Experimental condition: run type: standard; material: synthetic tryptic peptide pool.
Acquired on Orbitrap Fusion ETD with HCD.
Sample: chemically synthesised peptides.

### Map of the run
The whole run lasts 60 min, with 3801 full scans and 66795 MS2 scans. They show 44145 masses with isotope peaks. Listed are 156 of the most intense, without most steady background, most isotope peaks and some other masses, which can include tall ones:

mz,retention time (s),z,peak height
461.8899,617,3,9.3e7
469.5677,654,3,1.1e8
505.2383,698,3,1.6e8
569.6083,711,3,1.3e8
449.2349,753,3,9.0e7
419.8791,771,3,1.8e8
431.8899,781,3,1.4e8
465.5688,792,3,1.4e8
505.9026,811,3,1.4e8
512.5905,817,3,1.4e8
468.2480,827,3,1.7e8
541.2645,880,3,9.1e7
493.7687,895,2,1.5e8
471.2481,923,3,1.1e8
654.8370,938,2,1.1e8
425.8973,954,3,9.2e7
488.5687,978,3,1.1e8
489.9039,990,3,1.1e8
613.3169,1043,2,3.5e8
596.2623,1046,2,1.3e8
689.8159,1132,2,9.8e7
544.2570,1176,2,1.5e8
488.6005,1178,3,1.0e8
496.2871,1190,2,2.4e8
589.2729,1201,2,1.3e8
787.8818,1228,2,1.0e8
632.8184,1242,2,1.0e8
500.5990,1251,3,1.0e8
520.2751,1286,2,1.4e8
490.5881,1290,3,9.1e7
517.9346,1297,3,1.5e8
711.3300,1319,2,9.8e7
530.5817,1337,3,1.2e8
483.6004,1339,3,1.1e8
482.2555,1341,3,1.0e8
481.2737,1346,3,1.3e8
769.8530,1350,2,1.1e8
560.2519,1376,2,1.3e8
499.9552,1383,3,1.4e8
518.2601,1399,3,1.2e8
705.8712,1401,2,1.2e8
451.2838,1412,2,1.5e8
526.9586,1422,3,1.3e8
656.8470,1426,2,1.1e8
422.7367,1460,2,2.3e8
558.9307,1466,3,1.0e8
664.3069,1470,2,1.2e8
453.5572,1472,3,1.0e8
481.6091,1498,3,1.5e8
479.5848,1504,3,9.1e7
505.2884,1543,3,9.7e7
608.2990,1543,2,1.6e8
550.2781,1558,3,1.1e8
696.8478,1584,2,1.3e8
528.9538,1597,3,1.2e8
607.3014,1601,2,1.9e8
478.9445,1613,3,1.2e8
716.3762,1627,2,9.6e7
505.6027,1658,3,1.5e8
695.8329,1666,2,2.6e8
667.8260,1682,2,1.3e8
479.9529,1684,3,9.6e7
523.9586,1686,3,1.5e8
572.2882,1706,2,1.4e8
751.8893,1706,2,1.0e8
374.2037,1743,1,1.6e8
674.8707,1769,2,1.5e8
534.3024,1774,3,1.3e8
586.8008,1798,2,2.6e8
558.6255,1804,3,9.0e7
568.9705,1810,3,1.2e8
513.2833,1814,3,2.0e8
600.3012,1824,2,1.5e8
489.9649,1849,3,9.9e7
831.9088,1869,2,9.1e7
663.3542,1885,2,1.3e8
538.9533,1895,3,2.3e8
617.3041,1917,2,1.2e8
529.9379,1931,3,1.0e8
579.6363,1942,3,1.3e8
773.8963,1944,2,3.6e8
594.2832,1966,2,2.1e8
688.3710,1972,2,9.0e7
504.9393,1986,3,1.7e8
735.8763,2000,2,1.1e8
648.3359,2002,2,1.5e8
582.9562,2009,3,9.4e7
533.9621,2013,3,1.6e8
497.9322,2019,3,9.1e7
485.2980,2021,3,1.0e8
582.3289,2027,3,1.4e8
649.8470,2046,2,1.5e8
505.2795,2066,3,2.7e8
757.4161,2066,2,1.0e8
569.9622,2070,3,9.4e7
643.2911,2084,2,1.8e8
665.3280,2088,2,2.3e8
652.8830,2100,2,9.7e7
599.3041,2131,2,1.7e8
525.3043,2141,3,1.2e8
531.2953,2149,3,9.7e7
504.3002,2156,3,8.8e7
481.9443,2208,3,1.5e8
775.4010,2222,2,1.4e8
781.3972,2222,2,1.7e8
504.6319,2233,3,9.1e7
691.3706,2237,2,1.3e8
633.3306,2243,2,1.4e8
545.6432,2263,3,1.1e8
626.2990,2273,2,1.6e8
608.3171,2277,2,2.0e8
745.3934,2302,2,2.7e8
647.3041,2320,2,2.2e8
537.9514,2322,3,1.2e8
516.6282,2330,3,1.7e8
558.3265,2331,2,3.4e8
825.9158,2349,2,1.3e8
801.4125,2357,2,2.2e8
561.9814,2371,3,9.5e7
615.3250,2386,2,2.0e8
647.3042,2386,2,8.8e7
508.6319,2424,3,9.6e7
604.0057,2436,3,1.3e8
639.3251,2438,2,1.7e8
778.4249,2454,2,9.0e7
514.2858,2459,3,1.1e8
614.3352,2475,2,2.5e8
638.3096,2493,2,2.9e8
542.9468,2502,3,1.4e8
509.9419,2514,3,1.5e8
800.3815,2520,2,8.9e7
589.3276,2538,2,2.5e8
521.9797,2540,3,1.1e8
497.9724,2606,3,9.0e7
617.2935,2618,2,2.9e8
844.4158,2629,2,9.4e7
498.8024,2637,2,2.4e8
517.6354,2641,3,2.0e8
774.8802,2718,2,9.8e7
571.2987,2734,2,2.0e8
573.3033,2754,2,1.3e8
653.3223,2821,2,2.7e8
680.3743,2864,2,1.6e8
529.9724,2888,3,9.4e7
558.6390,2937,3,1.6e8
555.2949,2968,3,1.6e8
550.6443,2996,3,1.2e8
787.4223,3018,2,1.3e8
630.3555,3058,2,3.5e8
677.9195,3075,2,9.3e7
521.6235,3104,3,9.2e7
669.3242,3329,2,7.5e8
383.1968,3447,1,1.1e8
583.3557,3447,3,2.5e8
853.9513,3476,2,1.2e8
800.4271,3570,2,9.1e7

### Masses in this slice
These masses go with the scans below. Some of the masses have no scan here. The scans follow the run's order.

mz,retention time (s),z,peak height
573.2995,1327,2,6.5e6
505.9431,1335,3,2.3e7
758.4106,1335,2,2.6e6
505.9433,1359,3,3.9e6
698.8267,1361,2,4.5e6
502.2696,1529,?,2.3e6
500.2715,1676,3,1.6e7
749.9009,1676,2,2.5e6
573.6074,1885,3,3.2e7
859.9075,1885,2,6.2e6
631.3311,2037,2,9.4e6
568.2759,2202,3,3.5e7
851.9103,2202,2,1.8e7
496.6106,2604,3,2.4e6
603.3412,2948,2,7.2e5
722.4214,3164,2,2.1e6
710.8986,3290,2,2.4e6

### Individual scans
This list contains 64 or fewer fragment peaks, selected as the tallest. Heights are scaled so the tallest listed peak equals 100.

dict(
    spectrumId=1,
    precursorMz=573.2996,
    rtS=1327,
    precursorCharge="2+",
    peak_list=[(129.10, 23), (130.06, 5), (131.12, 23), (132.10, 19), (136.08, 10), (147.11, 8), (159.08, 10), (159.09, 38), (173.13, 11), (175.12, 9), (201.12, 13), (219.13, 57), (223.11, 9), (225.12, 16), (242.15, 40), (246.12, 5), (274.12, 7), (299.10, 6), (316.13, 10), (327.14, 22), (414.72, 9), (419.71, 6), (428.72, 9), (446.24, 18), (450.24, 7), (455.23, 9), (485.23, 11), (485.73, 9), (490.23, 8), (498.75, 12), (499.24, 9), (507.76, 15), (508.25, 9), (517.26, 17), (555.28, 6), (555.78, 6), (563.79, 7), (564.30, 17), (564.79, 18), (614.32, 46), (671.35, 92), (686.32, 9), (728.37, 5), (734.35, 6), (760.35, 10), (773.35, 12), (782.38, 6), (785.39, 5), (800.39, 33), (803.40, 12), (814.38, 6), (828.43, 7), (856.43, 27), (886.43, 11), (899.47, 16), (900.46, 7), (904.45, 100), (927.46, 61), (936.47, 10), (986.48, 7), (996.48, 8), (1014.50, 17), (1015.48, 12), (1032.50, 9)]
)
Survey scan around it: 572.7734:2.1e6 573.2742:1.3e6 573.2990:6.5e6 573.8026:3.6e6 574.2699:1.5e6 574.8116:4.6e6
Matches:
1. LQTNRDGAASL [99%]
Annotated peaks:
* 904.45 = y9
* 671.35 = y7-H2O
* 927.46 = b9
* 219.13 = y2
* 242.15 = b2
* 856.43 = b8
* 132.10 = y1
* 564.79 = p-H2O 2+ isotope
* 564.30 = p-H2O 2+
* 1014.50 = b10
* 225.12 = b2-NH3
* 899.47 = a9
* 507.76 = b10 2+
* 201.12 = y2-H2O
* 1015.48 = y10-NH3
* 803.40 = y8
* 498.75 = b10-H2O 2+
* 159.08 = internal AS
* 499.24 = b10-NH3 2+
* 428.72 = b8 2+
* 455.23 = b9-H2O 2+
* 508.25 = y10-NH3 2+
* 996.48 = b10-H2O
* 828.43 = a8
* 900.46 = a9 isotope
* 419.71 = b8-H2O 2+
* 785.39 = b7
* 728.37 = b6

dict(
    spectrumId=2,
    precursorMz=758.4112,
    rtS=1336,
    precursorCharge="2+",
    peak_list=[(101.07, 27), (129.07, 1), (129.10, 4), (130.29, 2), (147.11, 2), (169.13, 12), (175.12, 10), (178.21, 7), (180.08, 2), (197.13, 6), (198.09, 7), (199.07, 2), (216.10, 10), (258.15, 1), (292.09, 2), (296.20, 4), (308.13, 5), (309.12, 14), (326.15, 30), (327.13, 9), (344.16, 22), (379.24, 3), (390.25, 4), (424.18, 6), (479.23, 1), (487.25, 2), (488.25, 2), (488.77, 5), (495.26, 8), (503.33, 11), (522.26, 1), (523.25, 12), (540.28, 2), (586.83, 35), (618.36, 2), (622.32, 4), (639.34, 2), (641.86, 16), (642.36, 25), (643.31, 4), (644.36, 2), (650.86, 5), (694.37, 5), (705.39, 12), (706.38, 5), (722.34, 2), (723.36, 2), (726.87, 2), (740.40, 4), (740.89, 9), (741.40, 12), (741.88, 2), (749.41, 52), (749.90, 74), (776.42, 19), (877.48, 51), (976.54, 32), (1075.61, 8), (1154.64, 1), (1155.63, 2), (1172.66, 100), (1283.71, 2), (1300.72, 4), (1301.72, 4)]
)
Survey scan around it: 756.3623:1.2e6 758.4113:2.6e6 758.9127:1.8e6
Matches:
1. QSQPVVTASDISKR [99%]
Annotated peaks:
* 1172.66 = y11
* 749.90 = p-NH3 2+
* 749.41 = p-H2O 2+
* 877.48 = y8
* 586.83 = y11 2+
* 976.54 = y9
* 326.15 = b3-H2O
* 101.07 = a1
* 642.36 = y12-NH3 2+
* 344.16 = b3
* 776.42 = y7
* 641.86 = y12-H2O 2+
* 523.25 = b5-NH3
* 169.13 = internal PV-CO
* 705.39 = y6
* 503.33 = y4
* 175.12 = y1
* 216.10 = b2
* 327.13 = b3-NH3
* 1075.61 = y10
* 198.09 = b2-H2O
* 197.13 = internal PV
* 424.18 = b4-NH3
* 650.86 = y12 2+
* 694.37 = y13 2+
* 488.77 = y9 2+
* 706.38 = y6 isotope
* 1301.72 = y12 isotope
* 740.40 = b7
* 1300.72 = y12
* 296.20 = internal PVV
* 622.32 = b6-NH3
* 390.25 = y3
* 1155.63 = y11-NH3
* 1283.71 = y12-NH3
* 199.07 = b2-NH3
* 540.28 = b5
* 639.34 = b6
* 618.36 = y5
* 723.36 = b7-NH3
* 522.26 = b5-H2O
* 1154.64 = y11-H2O

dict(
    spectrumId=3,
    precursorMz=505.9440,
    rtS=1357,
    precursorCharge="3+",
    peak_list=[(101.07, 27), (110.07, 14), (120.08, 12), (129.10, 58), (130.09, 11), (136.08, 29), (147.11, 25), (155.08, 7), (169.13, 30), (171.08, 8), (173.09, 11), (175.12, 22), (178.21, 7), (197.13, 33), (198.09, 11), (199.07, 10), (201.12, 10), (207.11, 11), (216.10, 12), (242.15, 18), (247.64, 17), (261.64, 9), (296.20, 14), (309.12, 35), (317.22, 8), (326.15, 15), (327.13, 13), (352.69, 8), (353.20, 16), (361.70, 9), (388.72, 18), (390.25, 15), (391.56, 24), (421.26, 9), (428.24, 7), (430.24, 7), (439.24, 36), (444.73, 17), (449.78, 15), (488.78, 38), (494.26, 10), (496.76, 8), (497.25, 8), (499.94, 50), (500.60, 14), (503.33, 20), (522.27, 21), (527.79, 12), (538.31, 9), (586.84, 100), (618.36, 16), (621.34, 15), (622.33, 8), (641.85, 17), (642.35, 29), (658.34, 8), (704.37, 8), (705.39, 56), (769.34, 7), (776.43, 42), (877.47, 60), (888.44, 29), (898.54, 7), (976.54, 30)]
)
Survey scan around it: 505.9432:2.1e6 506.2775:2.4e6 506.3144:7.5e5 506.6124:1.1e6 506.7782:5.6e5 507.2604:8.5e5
Same neutral mass as scan 2, at another charge and at about the same time. Shared peaks include that scan's y4, y5, y6, y7, y8, y9, y9 2+ and y11 2+.
Matches:
1. QSQPVVTASDISKR [99%]
Annotated peaks:
* 586.84 = y11 2+
* 877.47 = y8
* 705.39 = y6
* 499.94 = p-H2O 3+
* 776.43 = y7
* 488.78 = y9 2+
* 439.24 = y8 2+
* 197.13 = internal PV
* 169.13 = internal PV-CO
* 976.54 = y9
* 642.35 = y12-NH3 2+
* 101.07 = a1
* 391.56 = y11 3+
* 175.12 = y1
* 522.27 = b5-H2O
* 503.33 = y4
* 388.72 = y7 2+
* 353.20 = y6 2+
* 618.36 = y5
* 326.15 = b3-H2O
* 390.25 = y3
* 621.34 = b6-H2O
* 296.20 = internal PVV
* 327.13 = b3-NH3
* 216.10 = b2
* 173.09 = internal TA
* 198.09 = b2-H2O
* 201.12 = internal VT
* 199.07 = b2-NH3
* 538.31 = y10 2+
* 430.24 = y8-H2O 2+
* 155.08 = internal TA-H2O

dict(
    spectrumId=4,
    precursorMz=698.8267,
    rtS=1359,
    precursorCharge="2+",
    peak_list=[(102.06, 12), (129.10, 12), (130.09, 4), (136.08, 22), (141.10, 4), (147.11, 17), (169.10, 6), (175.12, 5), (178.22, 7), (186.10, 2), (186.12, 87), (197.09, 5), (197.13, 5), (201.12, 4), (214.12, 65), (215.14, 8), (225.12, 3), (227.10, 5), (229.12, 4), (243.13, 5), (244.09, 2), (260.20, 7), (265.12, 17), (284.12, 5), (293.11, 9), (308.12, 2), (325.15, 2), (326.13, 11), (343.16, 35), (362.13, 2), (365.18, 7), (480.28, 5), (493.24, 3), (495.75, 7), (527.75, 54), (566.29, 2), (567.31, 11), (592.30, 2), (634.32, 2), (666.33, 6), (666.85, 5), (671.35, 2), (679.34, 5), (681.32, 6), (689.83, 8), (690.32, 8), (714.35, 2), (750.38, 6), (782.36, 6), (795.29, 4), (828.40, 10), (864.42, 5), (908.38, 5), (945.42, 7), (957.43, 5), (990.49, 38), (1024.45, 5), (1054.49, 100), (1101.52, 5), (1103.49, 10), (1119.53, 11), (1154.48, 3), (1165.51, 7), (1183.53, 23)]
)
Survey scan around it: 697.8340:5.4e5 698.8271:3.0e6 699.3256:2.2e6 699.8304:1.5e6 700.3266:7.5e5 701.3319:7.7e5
Matches:
1. NVEPENM(ox)SGYIK [99%]
Annotated peaks:
* 1054.49 = y9
* 186.12 = a2
* 214.12 = b2
* 527.75 = y9 2+
* 990.49 = y9-CH4SO
* 343.16 = b3
* 1183.53 = y10
* 136.08 = imm Y
* 147.11 = y1
* 102.06 = imm E
* 129.10 = y1-H2O
* 1119.53 = y10-CH4SO
* 567.31 = y5
* 326.13 = b3-NH3
* 828.40 = y7
* 495.75 = y9-CH4SO 2+
* 1165.51 = y10-H2O
* 260.20 = y2
* 957.43 = y8
* 227.10 = internal EP
* 480.28 = y4
* 197.09 = b2-NH3
* 130.09 = y1-NH3
* 229.12 = internal VE
* 201.12 = internal VE-CO
* 714.35 = y6
* 308.12 = internal SGY
* 325.15 = b3-H2O
* 244.09 = internal EN

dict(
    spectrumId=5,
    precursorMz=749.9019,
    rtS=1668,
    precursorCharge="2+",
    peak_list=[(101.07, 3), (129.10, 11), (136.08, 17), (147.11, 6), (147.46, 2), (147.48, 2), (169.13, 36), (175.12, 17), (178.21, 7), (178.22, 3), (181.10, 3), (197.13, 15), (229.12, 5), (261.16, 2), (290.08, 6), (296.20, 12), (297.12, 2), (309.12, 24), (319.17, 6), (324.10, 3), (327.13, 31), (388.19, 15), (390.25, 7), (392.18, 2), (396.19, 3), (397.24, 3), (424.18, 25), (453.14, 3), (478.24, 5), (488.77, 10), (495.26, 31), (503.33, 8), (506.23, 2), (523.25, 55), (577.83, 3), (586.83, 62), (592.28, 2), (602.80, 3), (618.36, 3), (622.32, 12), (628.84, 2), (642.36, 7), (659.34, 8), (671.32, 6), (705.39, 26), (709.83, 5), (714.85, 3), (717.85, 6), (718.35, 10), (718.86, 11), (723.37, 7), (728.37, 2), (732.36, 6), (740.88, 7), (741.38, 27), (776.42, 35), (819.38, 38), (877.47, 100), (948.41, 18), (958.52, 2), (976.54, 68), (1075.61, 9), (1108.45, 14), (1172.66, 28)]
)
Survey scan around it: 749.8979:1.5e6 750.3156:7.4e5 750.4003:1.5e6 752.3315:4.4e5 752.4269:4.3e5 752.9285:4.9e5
Compared with scan 2, this peptide measures about 17.02 Da lighter. The peaks in common include that scan's y6, y7, y8, y9, y9 2+, y10, y11 and y11 2+. Shifted by that mass: scan 2's b3 to 327.13, b5 to 523.25, b6 to 622.32, b7 to 723.37.
Matches:
1. (pyro)-QSQPVVTASDISKR [90%]
Annotated peaks:
* 877.47 = y8
* 976.54 = y9
* 586.83 = y11 2+
* 523.25 = b5
* 169.13 = internal PV-CO
* 776.42 = y7
* 495.26 = a5
* 327.13 = b3
* 1172.66 = y11
* 741.38 = p-NH3 2+
* 705.39 = y6
* 424.18 = b4
* 309.12 = b3-H2O
* 175.12 = y1
* 197.13 = internal PV
* 622.32 = b6
* 296.20 = internal PVV
* 488.77 = y9 2+
* 1075.61 = y10
* 503.33 = y4
* 723.37 = b7
* 390.25 = y3
* 642.36 = y12-NH3 2+
* 229.12 = internal DI
* 397.24 = internal PVVT
* 101.07 = imm Q
* 396.19 = a4
* 618.36 = y5
* 577.83 = y11-H2O 2+
* 506.23 = b5-NH3

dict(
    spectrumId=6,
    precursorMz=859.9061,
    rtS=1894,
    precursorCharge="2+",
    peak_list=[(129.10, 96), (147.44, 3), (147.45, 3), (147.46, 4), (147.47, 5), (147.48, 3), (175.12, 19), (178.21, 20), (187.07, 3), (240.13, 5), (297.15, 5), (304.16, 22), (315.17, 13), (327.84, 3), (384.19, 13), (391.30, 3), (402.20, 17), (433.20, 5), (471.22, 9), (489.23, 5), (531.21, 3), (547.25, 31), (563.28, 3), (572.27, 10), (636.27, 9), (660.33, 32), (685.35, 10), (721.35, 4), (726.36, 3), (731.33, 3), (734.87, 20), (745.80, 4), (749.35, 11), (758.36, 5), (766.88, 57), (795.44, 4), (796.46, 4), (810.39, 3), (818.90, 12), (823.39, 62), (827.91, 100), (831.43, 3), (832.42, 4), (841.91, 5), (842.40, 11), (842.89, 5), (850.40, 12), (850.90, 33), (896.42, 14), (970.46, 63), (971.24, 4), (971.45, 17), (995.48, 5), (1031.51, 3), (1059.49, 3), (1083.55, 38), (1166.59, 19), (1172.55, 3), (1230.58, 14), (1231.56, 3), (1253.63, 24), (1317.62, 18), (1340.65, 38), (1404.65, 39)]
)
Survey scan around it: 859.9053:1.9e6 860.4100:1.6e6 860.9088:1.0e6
Matches:
1. GEKSSM(ox)LFYINEER [99%]
Annotated peaks:
* 827.91 = p-CH4SO 2+
* 970.46 = y7
* 823.39 = y6
* 766.88 = y12 2+
* 1404.65 = y11
* 1340.65 = y11-CH4SO
* 1083.55 = y8
* 850.90 = p-H2O 2+
* 660.33 = y5
* 547.25 = y4
* 1253.63 = y10-CH4SO
* 304.16 = y2
* 734.87 = y12-CH4SO 2+
* 1166.59 = y9-CH4SO
* 175.12 = y1
* 1317.62 = y10
* 402.20 = b4
* 971.45 = y7 isotope
* 1230.58 = y9
* 896.42 = b8
* 384.19 = b4-H2O
* 315.17 = b3
* 749.35 = b7
* 685.35 = b7-CH4SO
* 572.27 = b6-CH4SO
* 636.27 = b6
* 471.22 = b5-H2O
* 489.23 = b5
* 297.15 = b3-H2O
* 758.36 = y12-NH3 2+
* 995.48 = b9-CH4SO
* 433.20 = y3
* 832.42 = b8-CH4SO
* 721.35 = a7
* 1059.49 = b9
* 187.07 = b2
* 731.33 = b7-H2O
* 1172.55 = b10

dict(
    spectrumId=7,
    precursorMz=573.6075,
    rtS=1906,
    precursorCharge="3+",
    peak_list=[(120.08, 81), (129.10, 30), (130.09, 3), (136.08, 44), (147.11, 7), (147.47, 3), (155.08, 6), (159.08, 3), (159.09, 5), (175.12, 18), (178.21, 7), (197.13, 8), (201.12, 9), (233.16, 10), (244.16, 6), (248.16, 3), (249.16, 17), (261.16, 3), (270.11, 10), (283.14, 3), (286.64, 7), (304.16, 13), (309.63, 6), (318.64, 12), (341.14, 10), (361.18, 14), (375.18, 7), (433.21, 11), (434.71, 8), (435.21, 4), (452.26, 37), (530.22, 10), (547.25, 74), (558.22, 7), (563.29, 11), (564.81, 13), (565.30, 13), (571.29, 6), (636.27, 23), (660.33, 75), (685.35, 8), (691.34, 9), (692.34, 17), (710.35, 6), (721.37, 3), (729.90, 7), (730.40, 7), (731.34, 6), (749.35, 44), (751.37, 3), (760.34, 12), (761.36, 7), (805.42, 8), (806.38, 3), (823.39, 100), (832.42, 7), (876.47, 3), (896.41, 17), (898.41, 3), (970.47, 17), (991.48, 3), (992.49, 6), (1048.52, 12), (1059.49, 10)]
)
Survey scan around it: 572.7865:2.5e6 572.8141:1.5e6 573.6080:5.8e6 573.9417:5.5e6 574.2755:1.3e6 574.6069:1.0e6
The same neutral mass as scan 6, at another charge and at about the same time. The peaks in common include that scan's b9, y1, y2, y3, y4, y5, y6 and y7.
Matches:
1. GEKSSM(ox)LFYINEER [99%]
Annotated peaks:
* 823.39 = y6
* 120.08 = imm F
* 660.33 = y5
* 547.25 = y4
* 136.08 = imm Y
* 749.35 = b7
* 636.27 = b6
* 175.12 = y1
* 970.47 = y7
* 896.41 = b8
* 304.16 = y2
* 318.64 = b6 2+
* 433.21 = y3
* 1059.49 = b9
* 530.22 = y4-NH3
* 233.16 = internal LF-CO
* 685.35 = b7-CH4SO
* 832.42 = b8-CH4SO
* 375.18 = b7 2+
* 731.34 = b7-H2O
* 309.63 = b6-H2O 2+
* 261.16 = internal LF
* 806.38 = y6-NH3
* 159.08 = a2

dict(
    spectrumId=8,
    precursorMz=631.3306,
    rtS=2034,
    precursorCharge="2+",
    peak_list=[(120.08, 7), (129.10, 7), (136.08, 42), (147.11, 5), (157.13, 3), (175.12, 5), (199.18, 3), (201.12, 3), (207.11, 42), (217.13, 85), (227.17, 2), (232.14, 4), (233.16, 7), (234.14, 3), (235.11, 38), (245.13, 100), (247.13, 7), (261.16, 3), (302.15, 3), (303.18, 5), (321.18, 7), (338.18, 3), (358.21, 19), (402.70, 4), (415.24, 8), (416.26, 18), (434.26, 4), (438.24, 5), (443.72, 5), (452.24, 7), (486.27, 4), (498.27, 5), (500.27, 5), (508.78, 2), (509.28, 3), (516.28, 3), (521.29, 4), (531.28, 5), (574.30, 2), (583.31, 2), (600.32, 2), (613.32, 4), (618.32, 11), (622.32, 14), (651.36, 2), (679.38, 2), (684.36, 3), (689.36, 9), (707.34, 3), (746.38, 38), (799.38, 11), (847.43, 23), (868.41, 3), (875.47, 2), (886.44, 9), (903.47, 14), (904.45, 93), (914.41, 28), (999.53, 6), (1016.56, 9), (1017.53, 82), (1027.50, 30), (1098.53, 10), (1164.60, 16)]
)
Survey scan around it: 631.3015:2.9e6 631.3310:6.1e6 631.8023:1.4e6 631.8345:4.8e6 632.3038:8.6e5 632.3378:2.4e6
Matches:
1. PFLGTGASDLAGR [99%]
Annotated peaks:
* 245.13 = b2
* 904.45 = y10
* 217.13 = a2
* 1017.53 = y11
* 746.38 = y8
* 847.43 = y9
* 358.21 = b3
* 416.26 = y4
* 1164.60 = y12
* 622.32 = p-H2O 2+
* 618.32 = y6
* 689.36 = y7
* 886.44 = y10-H2O
* 415.24 = b4
* 233.16 = internal FL-CO
* 120.08 = imm F
* 999.53 = y11-H2O
* 175.12 = y1
* 443.72 = y10-H2O 2+
* 500.27 = y11-H2O 2+
* 498.27 = b5-H2O
* 303.18 = y3
* 531.28 = y5
* 232.14 = y2
* 261.16 = internal FL
* 516.28 = b5
* 574.30 = y12-NH3 2+

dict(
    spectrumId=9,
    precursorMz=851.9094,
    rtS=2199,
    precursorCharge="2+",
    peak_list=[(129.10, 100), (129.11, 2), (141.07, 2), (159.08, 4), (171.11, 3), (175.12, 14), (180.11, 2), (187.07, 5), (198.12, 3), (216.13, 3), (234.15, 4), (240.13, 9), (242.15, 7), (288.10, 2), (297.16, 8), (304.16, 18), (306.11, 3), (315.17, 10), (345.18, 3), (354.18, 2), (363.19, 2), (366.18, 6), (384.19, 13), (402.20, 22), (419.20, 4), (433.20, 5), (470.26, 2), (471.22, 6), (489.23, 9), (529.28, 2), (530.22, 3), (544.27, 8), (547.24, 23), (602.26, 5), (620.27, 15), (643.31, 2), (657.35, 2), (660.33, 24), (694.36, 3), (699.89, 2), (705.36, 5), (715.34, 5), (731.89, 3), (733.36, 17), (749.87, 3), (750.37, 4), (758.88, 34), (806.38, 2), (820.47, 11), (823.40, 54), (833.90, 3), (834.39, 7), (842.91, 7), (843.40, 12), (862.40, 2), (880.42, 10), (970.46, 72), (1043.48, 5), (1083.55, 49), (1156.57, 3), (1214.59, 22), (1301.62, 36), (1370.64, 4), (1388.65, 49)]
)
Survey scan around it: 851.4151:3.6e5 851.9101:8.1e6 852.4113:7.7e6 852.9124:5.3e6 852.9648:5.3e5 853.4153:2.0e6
Compared with scan 6, this peptide measures about 15.99 Da lighter. Shared peaks include scan 6's b5, y1, y2, y3, y5, y6, y7 and y8. Shifted by that mass: that scan's b6 to 620.27, b7 to 733.36, b8 to 880.42, b9 to 1043.48, b10 to 1156.57.
Matches:
1. GEKSSMLFYINEER [99%]
Annotated peaks:
* 970.46 = y7
* 823.40 = y6
* 1388.65 = y11
* 1083.55 = y8
* 1301.62 = y10
* 758.88 = y12 2+
* 660.33 = y5
* 1214.59 = y9
* 402.20 = b4
* 304.16 = y2
* 733.36 = b7
* 620.27 = b6
* 175.12 = y1
* 384.19 = b4-H2O
* 843.40 = p-NH3 2+
* 880.42 = b8
* 315.17 = b3
* 489.23 = b5
* 297.16 = b3-H2O
* 842.91 = p-H2O 2+
* 471.22 = b5-H2O
* 602.26 = b6-H2O
* 433.20 = y3
* 715.34 = b7-H2O
* 1043.48 = b9
* 705.36 = a7
* 187.07 = b2
* 750.37 = y12-H2O 2+ isotope
* 419.20 = internal SSML
* 159.08 = a2
* 1370.64 = y11-H2O
* 530.22 = y4-NH3
* 1156.57 = b10
* 198.12 = internal KS-H2O
* 345.18 = internal EKS
* 749.87 = y12-H2O 2+
* 306.11 = internal SSM
* 216.13 = internal KS
* 288.10 = internal SSM-H2O
* 129.11 = imm R
* 643.31 = y5-NH3

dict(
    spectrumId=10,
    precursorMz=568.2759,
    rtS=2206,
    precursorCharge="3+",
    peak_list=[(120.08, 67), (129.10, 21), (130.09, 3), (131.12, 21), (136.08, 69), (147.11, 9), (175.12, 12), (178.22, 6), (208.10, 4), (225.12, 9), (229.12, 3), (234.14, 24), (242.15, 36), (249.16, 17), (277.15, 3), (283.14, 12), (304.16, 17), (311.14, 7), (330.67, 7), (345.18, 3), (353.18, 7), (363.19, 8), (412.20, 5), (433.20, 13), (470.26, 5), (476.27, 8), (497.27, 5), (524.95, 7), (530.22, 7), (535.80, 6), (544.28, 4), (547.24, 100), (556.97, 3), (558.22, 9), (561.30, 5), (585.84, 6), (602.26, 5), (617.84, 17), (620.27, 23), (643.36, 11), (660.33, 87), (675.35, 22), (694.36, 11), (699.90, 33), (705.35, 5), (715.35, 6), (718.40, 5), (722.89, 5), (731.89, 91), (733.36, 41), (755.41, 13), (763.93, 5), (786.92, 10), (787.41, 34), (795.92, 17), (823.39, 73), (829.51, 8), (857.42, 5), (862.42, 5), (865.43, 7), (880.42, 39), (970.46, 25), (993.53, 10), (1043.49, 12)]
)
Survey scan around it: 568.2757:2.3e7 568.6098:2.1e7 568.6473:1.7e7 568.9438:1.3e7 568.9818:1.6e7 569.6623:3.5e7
The same neutral mass as scan 9, in a different charge state and at about the same time. Recurring here: that scan's b8, b9, y1, y2, y3, y5, y6 and y7.
Matches:
1. GEKSSMLFYINEER [99%]
Annotated peaks:
* 547.24 = y4
* 660.33 = y5
* 823.39 = y6
* 136.08 = imm Y
* 120.08 = imm F
* 733.36 = b7
* 880.42 = b8
* 970.46 = y7
* 620.27 = b6
* 249.16 = internal YI-CO
* 304.16 = y2
* 433.20 = y3
* 1043.49 = b9
* 283.14 = internal FY-CO
* 175.12 = y1
* 530.22 = y4-NH3
* 330.67 = y5 2+
* 311.14 = internal FY
* 715.35 = b7-H2O
* 602.26 = b6-H2O
* 705.35 = a7
* 862.42 = b8-H2O
* 412.20 = y6 2+
* 345.18 = internal EKS
* 277.15 = internal YI
Likely co-fragmented peptide: LQLDLQKM(ox)ELLESK (3+), giving y1 147.11, y2 234.14, b2 242.15, y3 363.19, b4 470.26, y4 476.27, y6 718.40, y7 865.43, y8 993.53

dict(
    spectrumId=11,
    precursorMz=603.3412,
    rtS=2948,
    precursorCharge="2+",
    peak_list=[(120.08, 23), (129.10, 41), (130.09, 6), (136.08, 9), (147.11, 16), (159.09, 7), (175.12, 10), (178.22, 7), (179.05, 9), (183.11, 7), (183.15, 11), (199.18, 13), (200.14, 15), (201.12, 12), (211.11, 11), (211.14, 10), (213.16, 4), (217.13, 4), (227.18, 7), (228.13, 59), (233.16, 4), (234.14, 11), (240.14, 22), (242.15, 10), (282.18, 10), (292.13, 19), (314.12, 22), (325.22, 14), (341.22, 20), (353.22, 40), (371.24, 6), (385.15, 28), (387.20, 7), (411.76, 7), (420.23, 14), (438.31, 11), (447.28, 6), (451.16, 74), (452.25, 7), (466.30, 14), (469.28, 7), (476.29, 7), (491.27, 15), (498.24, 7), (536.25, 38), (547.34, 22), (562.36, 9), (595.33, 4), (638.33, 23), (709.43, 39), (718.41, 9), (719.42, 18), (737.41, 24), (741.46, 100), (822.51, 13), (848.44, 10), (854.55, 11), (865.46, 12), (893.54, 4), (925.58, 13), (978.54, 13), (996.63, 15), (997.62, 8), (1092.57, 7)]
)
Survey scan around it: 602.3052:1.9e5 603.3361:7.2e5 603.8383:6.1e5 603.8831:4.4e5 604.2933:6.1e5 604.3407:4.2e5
Matches:
1. LNLQVFAKC(cam)L [99%]
Annotated peaks:
* 228.13 = b2
* 737.41 = y6
* 638.33 = y5
* 120.08 = imm F
* 341.22 = b3
* 292.13 = y2
* 200.14 = a2
* 491.27 = y4
* 420.23 = y3
* 978.54 = y8
* 865.46 = y7
* 211.11 = b2-NH3
* 848.44 = y7-NH3
* 452.25 = b4-NH3
* 469.28 = b4
* 1092.57 = y9

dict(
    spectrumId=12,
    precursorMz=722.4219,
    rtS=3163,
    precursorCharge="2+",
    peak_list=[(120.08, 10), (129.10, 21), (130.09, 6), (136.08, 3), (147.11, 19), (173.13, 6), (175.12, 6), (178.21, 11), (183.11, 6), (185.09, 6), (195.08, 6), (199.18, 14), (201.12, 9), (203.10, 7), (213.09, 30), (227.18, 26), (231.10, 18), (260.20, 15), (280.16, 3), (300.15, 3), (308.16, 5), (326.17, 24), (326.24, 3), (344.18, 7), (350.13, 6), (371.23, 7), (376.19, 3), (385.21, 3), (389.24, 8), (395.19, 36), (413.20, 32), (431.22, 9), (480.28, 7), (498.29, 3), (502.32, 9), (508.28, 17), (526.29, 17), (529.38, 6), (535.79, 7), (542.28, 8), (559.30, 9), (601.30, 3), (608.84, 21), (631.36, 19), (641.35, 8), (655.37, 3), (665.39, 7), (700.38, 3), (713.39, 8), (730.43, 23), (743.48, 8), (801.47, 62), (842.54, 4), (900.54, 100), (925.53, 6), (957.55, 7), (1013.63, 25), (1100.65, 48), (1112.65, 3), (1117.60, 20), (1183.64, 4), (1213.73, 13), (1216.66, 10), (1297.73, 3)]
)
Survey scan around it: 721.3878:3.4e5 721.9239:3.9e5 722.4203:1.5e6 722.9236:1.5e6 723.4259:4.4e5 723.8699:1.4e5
Matches:
1. ETLSIVAVELELK [99%]
Annotated peaks:
* 900.54 = y8
* 801.47 = y7
* 1100.65 = y10
* 413.20 = b4-H2O
* 213.09 = b2-H2O
* 1013.63 = y9
* 326.17 = b3-H2O
* 730.43 = y6
* 129.10 = y1-H2O
* 631.36 = y5
* 147.11 = y1
* 231.10 = b2
* 526.29 = b5-H2O
* 260.20 = y2
* 1213.73 = y11
* 201.12 = internal LS
* 502.32 = y4
* 431.22 = b4
* 389.24 = y3
* 344.18 = b3
* 203.10 = a2
* 371.23 = y3-H2O
* 130.09 = y1-NH3
* 183.11 = internal LS-H2O
* 173.13 = internal LS-CO
* 1297.73 = b12
* 300.15 = internal AVE

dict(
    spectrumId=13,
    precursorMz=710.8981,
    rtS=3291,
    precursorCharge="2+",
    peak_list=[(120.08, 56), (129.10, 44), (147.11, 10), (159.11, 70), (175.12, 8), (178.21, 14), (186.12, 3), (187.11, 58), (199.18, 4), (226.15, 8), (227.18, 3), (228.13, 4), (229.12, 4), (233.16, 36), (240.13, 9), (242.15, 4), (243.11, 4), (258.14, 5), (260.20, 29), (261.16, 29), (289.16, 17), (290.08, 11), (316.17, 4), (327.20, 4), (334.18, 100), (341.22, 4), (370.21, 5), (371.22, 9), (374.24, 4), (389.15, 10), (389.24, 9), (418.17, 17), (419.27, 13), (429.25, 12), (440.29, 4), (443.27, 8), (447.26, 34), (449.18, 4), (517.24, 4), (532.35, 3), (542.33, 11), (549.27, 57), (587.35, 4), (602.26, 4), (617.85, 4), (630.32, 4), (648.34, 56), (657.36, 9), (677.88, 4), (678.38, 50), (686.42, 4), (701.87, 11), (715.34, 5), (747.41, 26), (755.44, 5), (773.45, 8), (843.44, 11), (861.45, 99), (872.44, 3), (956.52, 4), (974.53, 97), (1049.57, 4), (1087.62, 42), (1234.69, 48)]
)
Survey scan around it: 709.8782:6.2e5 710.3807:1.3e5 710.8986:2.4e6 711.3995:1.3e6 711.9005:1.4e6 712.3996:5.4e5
Matches:
1. SVFLLNVVC(cam)EKL [99%]
Annotated peaks:
* 334.18 = b3
* 861.45 = y7
* 974.53 = y8
* 159.11 = a2
* 187.11 = b2
* 549.27 = y4
* 120.08 = imm F
* 648.34 = y5
* 1234.69 = y10
* 1087.62 = y9
* 233.16 = internal FL-CO
* 447.26 = b4
* 260.20 = y2
* 261.16 = internal FL
* 747.41 = y6
* 418.17 = internal C(cam)EK
* 419.27 = a4
* 429.25 = b4-H2O
* 290.08 = internal C(cam)E
* 542.33 = b5-H2O
* 843.44 = y7-H2O
* 389.15 = internal VC(cam)E
* 389.24 = y3
* 240.13 = internal EK-H2O
* 657.36 = b6-NH3
* 371.22 = y3-H2O
* 773.45 = b7
* 258.14 = internal EK
* 755.44 = b7-H2O
* 517.24 = internal VC(cam)EK
* 316.17 = b3-H2O
* 327.20 = internal LNV
* 617.85 = y10 2+
* 228.13 = internal LN
* 374.24 = internal FLL
* 199.18 = internal LL-CO
* 956.52 = y8-H2O
* 341.22 = internal LLN
* 440.29 = internal LLNV
* 227.18 = internal LL

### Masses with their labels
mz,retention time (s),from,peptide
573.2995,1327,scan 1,LQTNRDGAASL
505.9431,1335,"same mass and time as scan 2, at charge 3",QSQPVVTASDISKR
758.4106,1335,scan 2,QSQPVVTASDISKR
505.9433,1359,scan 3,QSQPVVTASDISKR
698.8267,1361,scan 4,NVEPENM(ox)SGYIK
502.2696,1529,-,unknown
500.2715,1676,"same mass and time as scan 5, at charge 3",(pyro)-QSQPVVTASDISKR
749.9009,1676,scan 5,(pyro)-QSQPVVTASDISKR
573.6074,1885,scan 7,GEKSSM(ox)LFYINEER
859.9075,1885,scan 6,GEKSSM(ox)LFYINEER
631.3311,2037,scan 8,PFLGTGASDLAGR
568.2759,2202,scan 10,GEKSSMLFYINEER
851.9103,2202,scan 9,GEKSSMLFYINEER
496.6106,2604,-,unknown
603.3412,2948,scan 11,LNLQVFAKC(cam)L
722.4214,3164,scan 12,ETLSIVAVELELK
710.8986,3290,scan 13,SVFLLNVVC(cam)EKL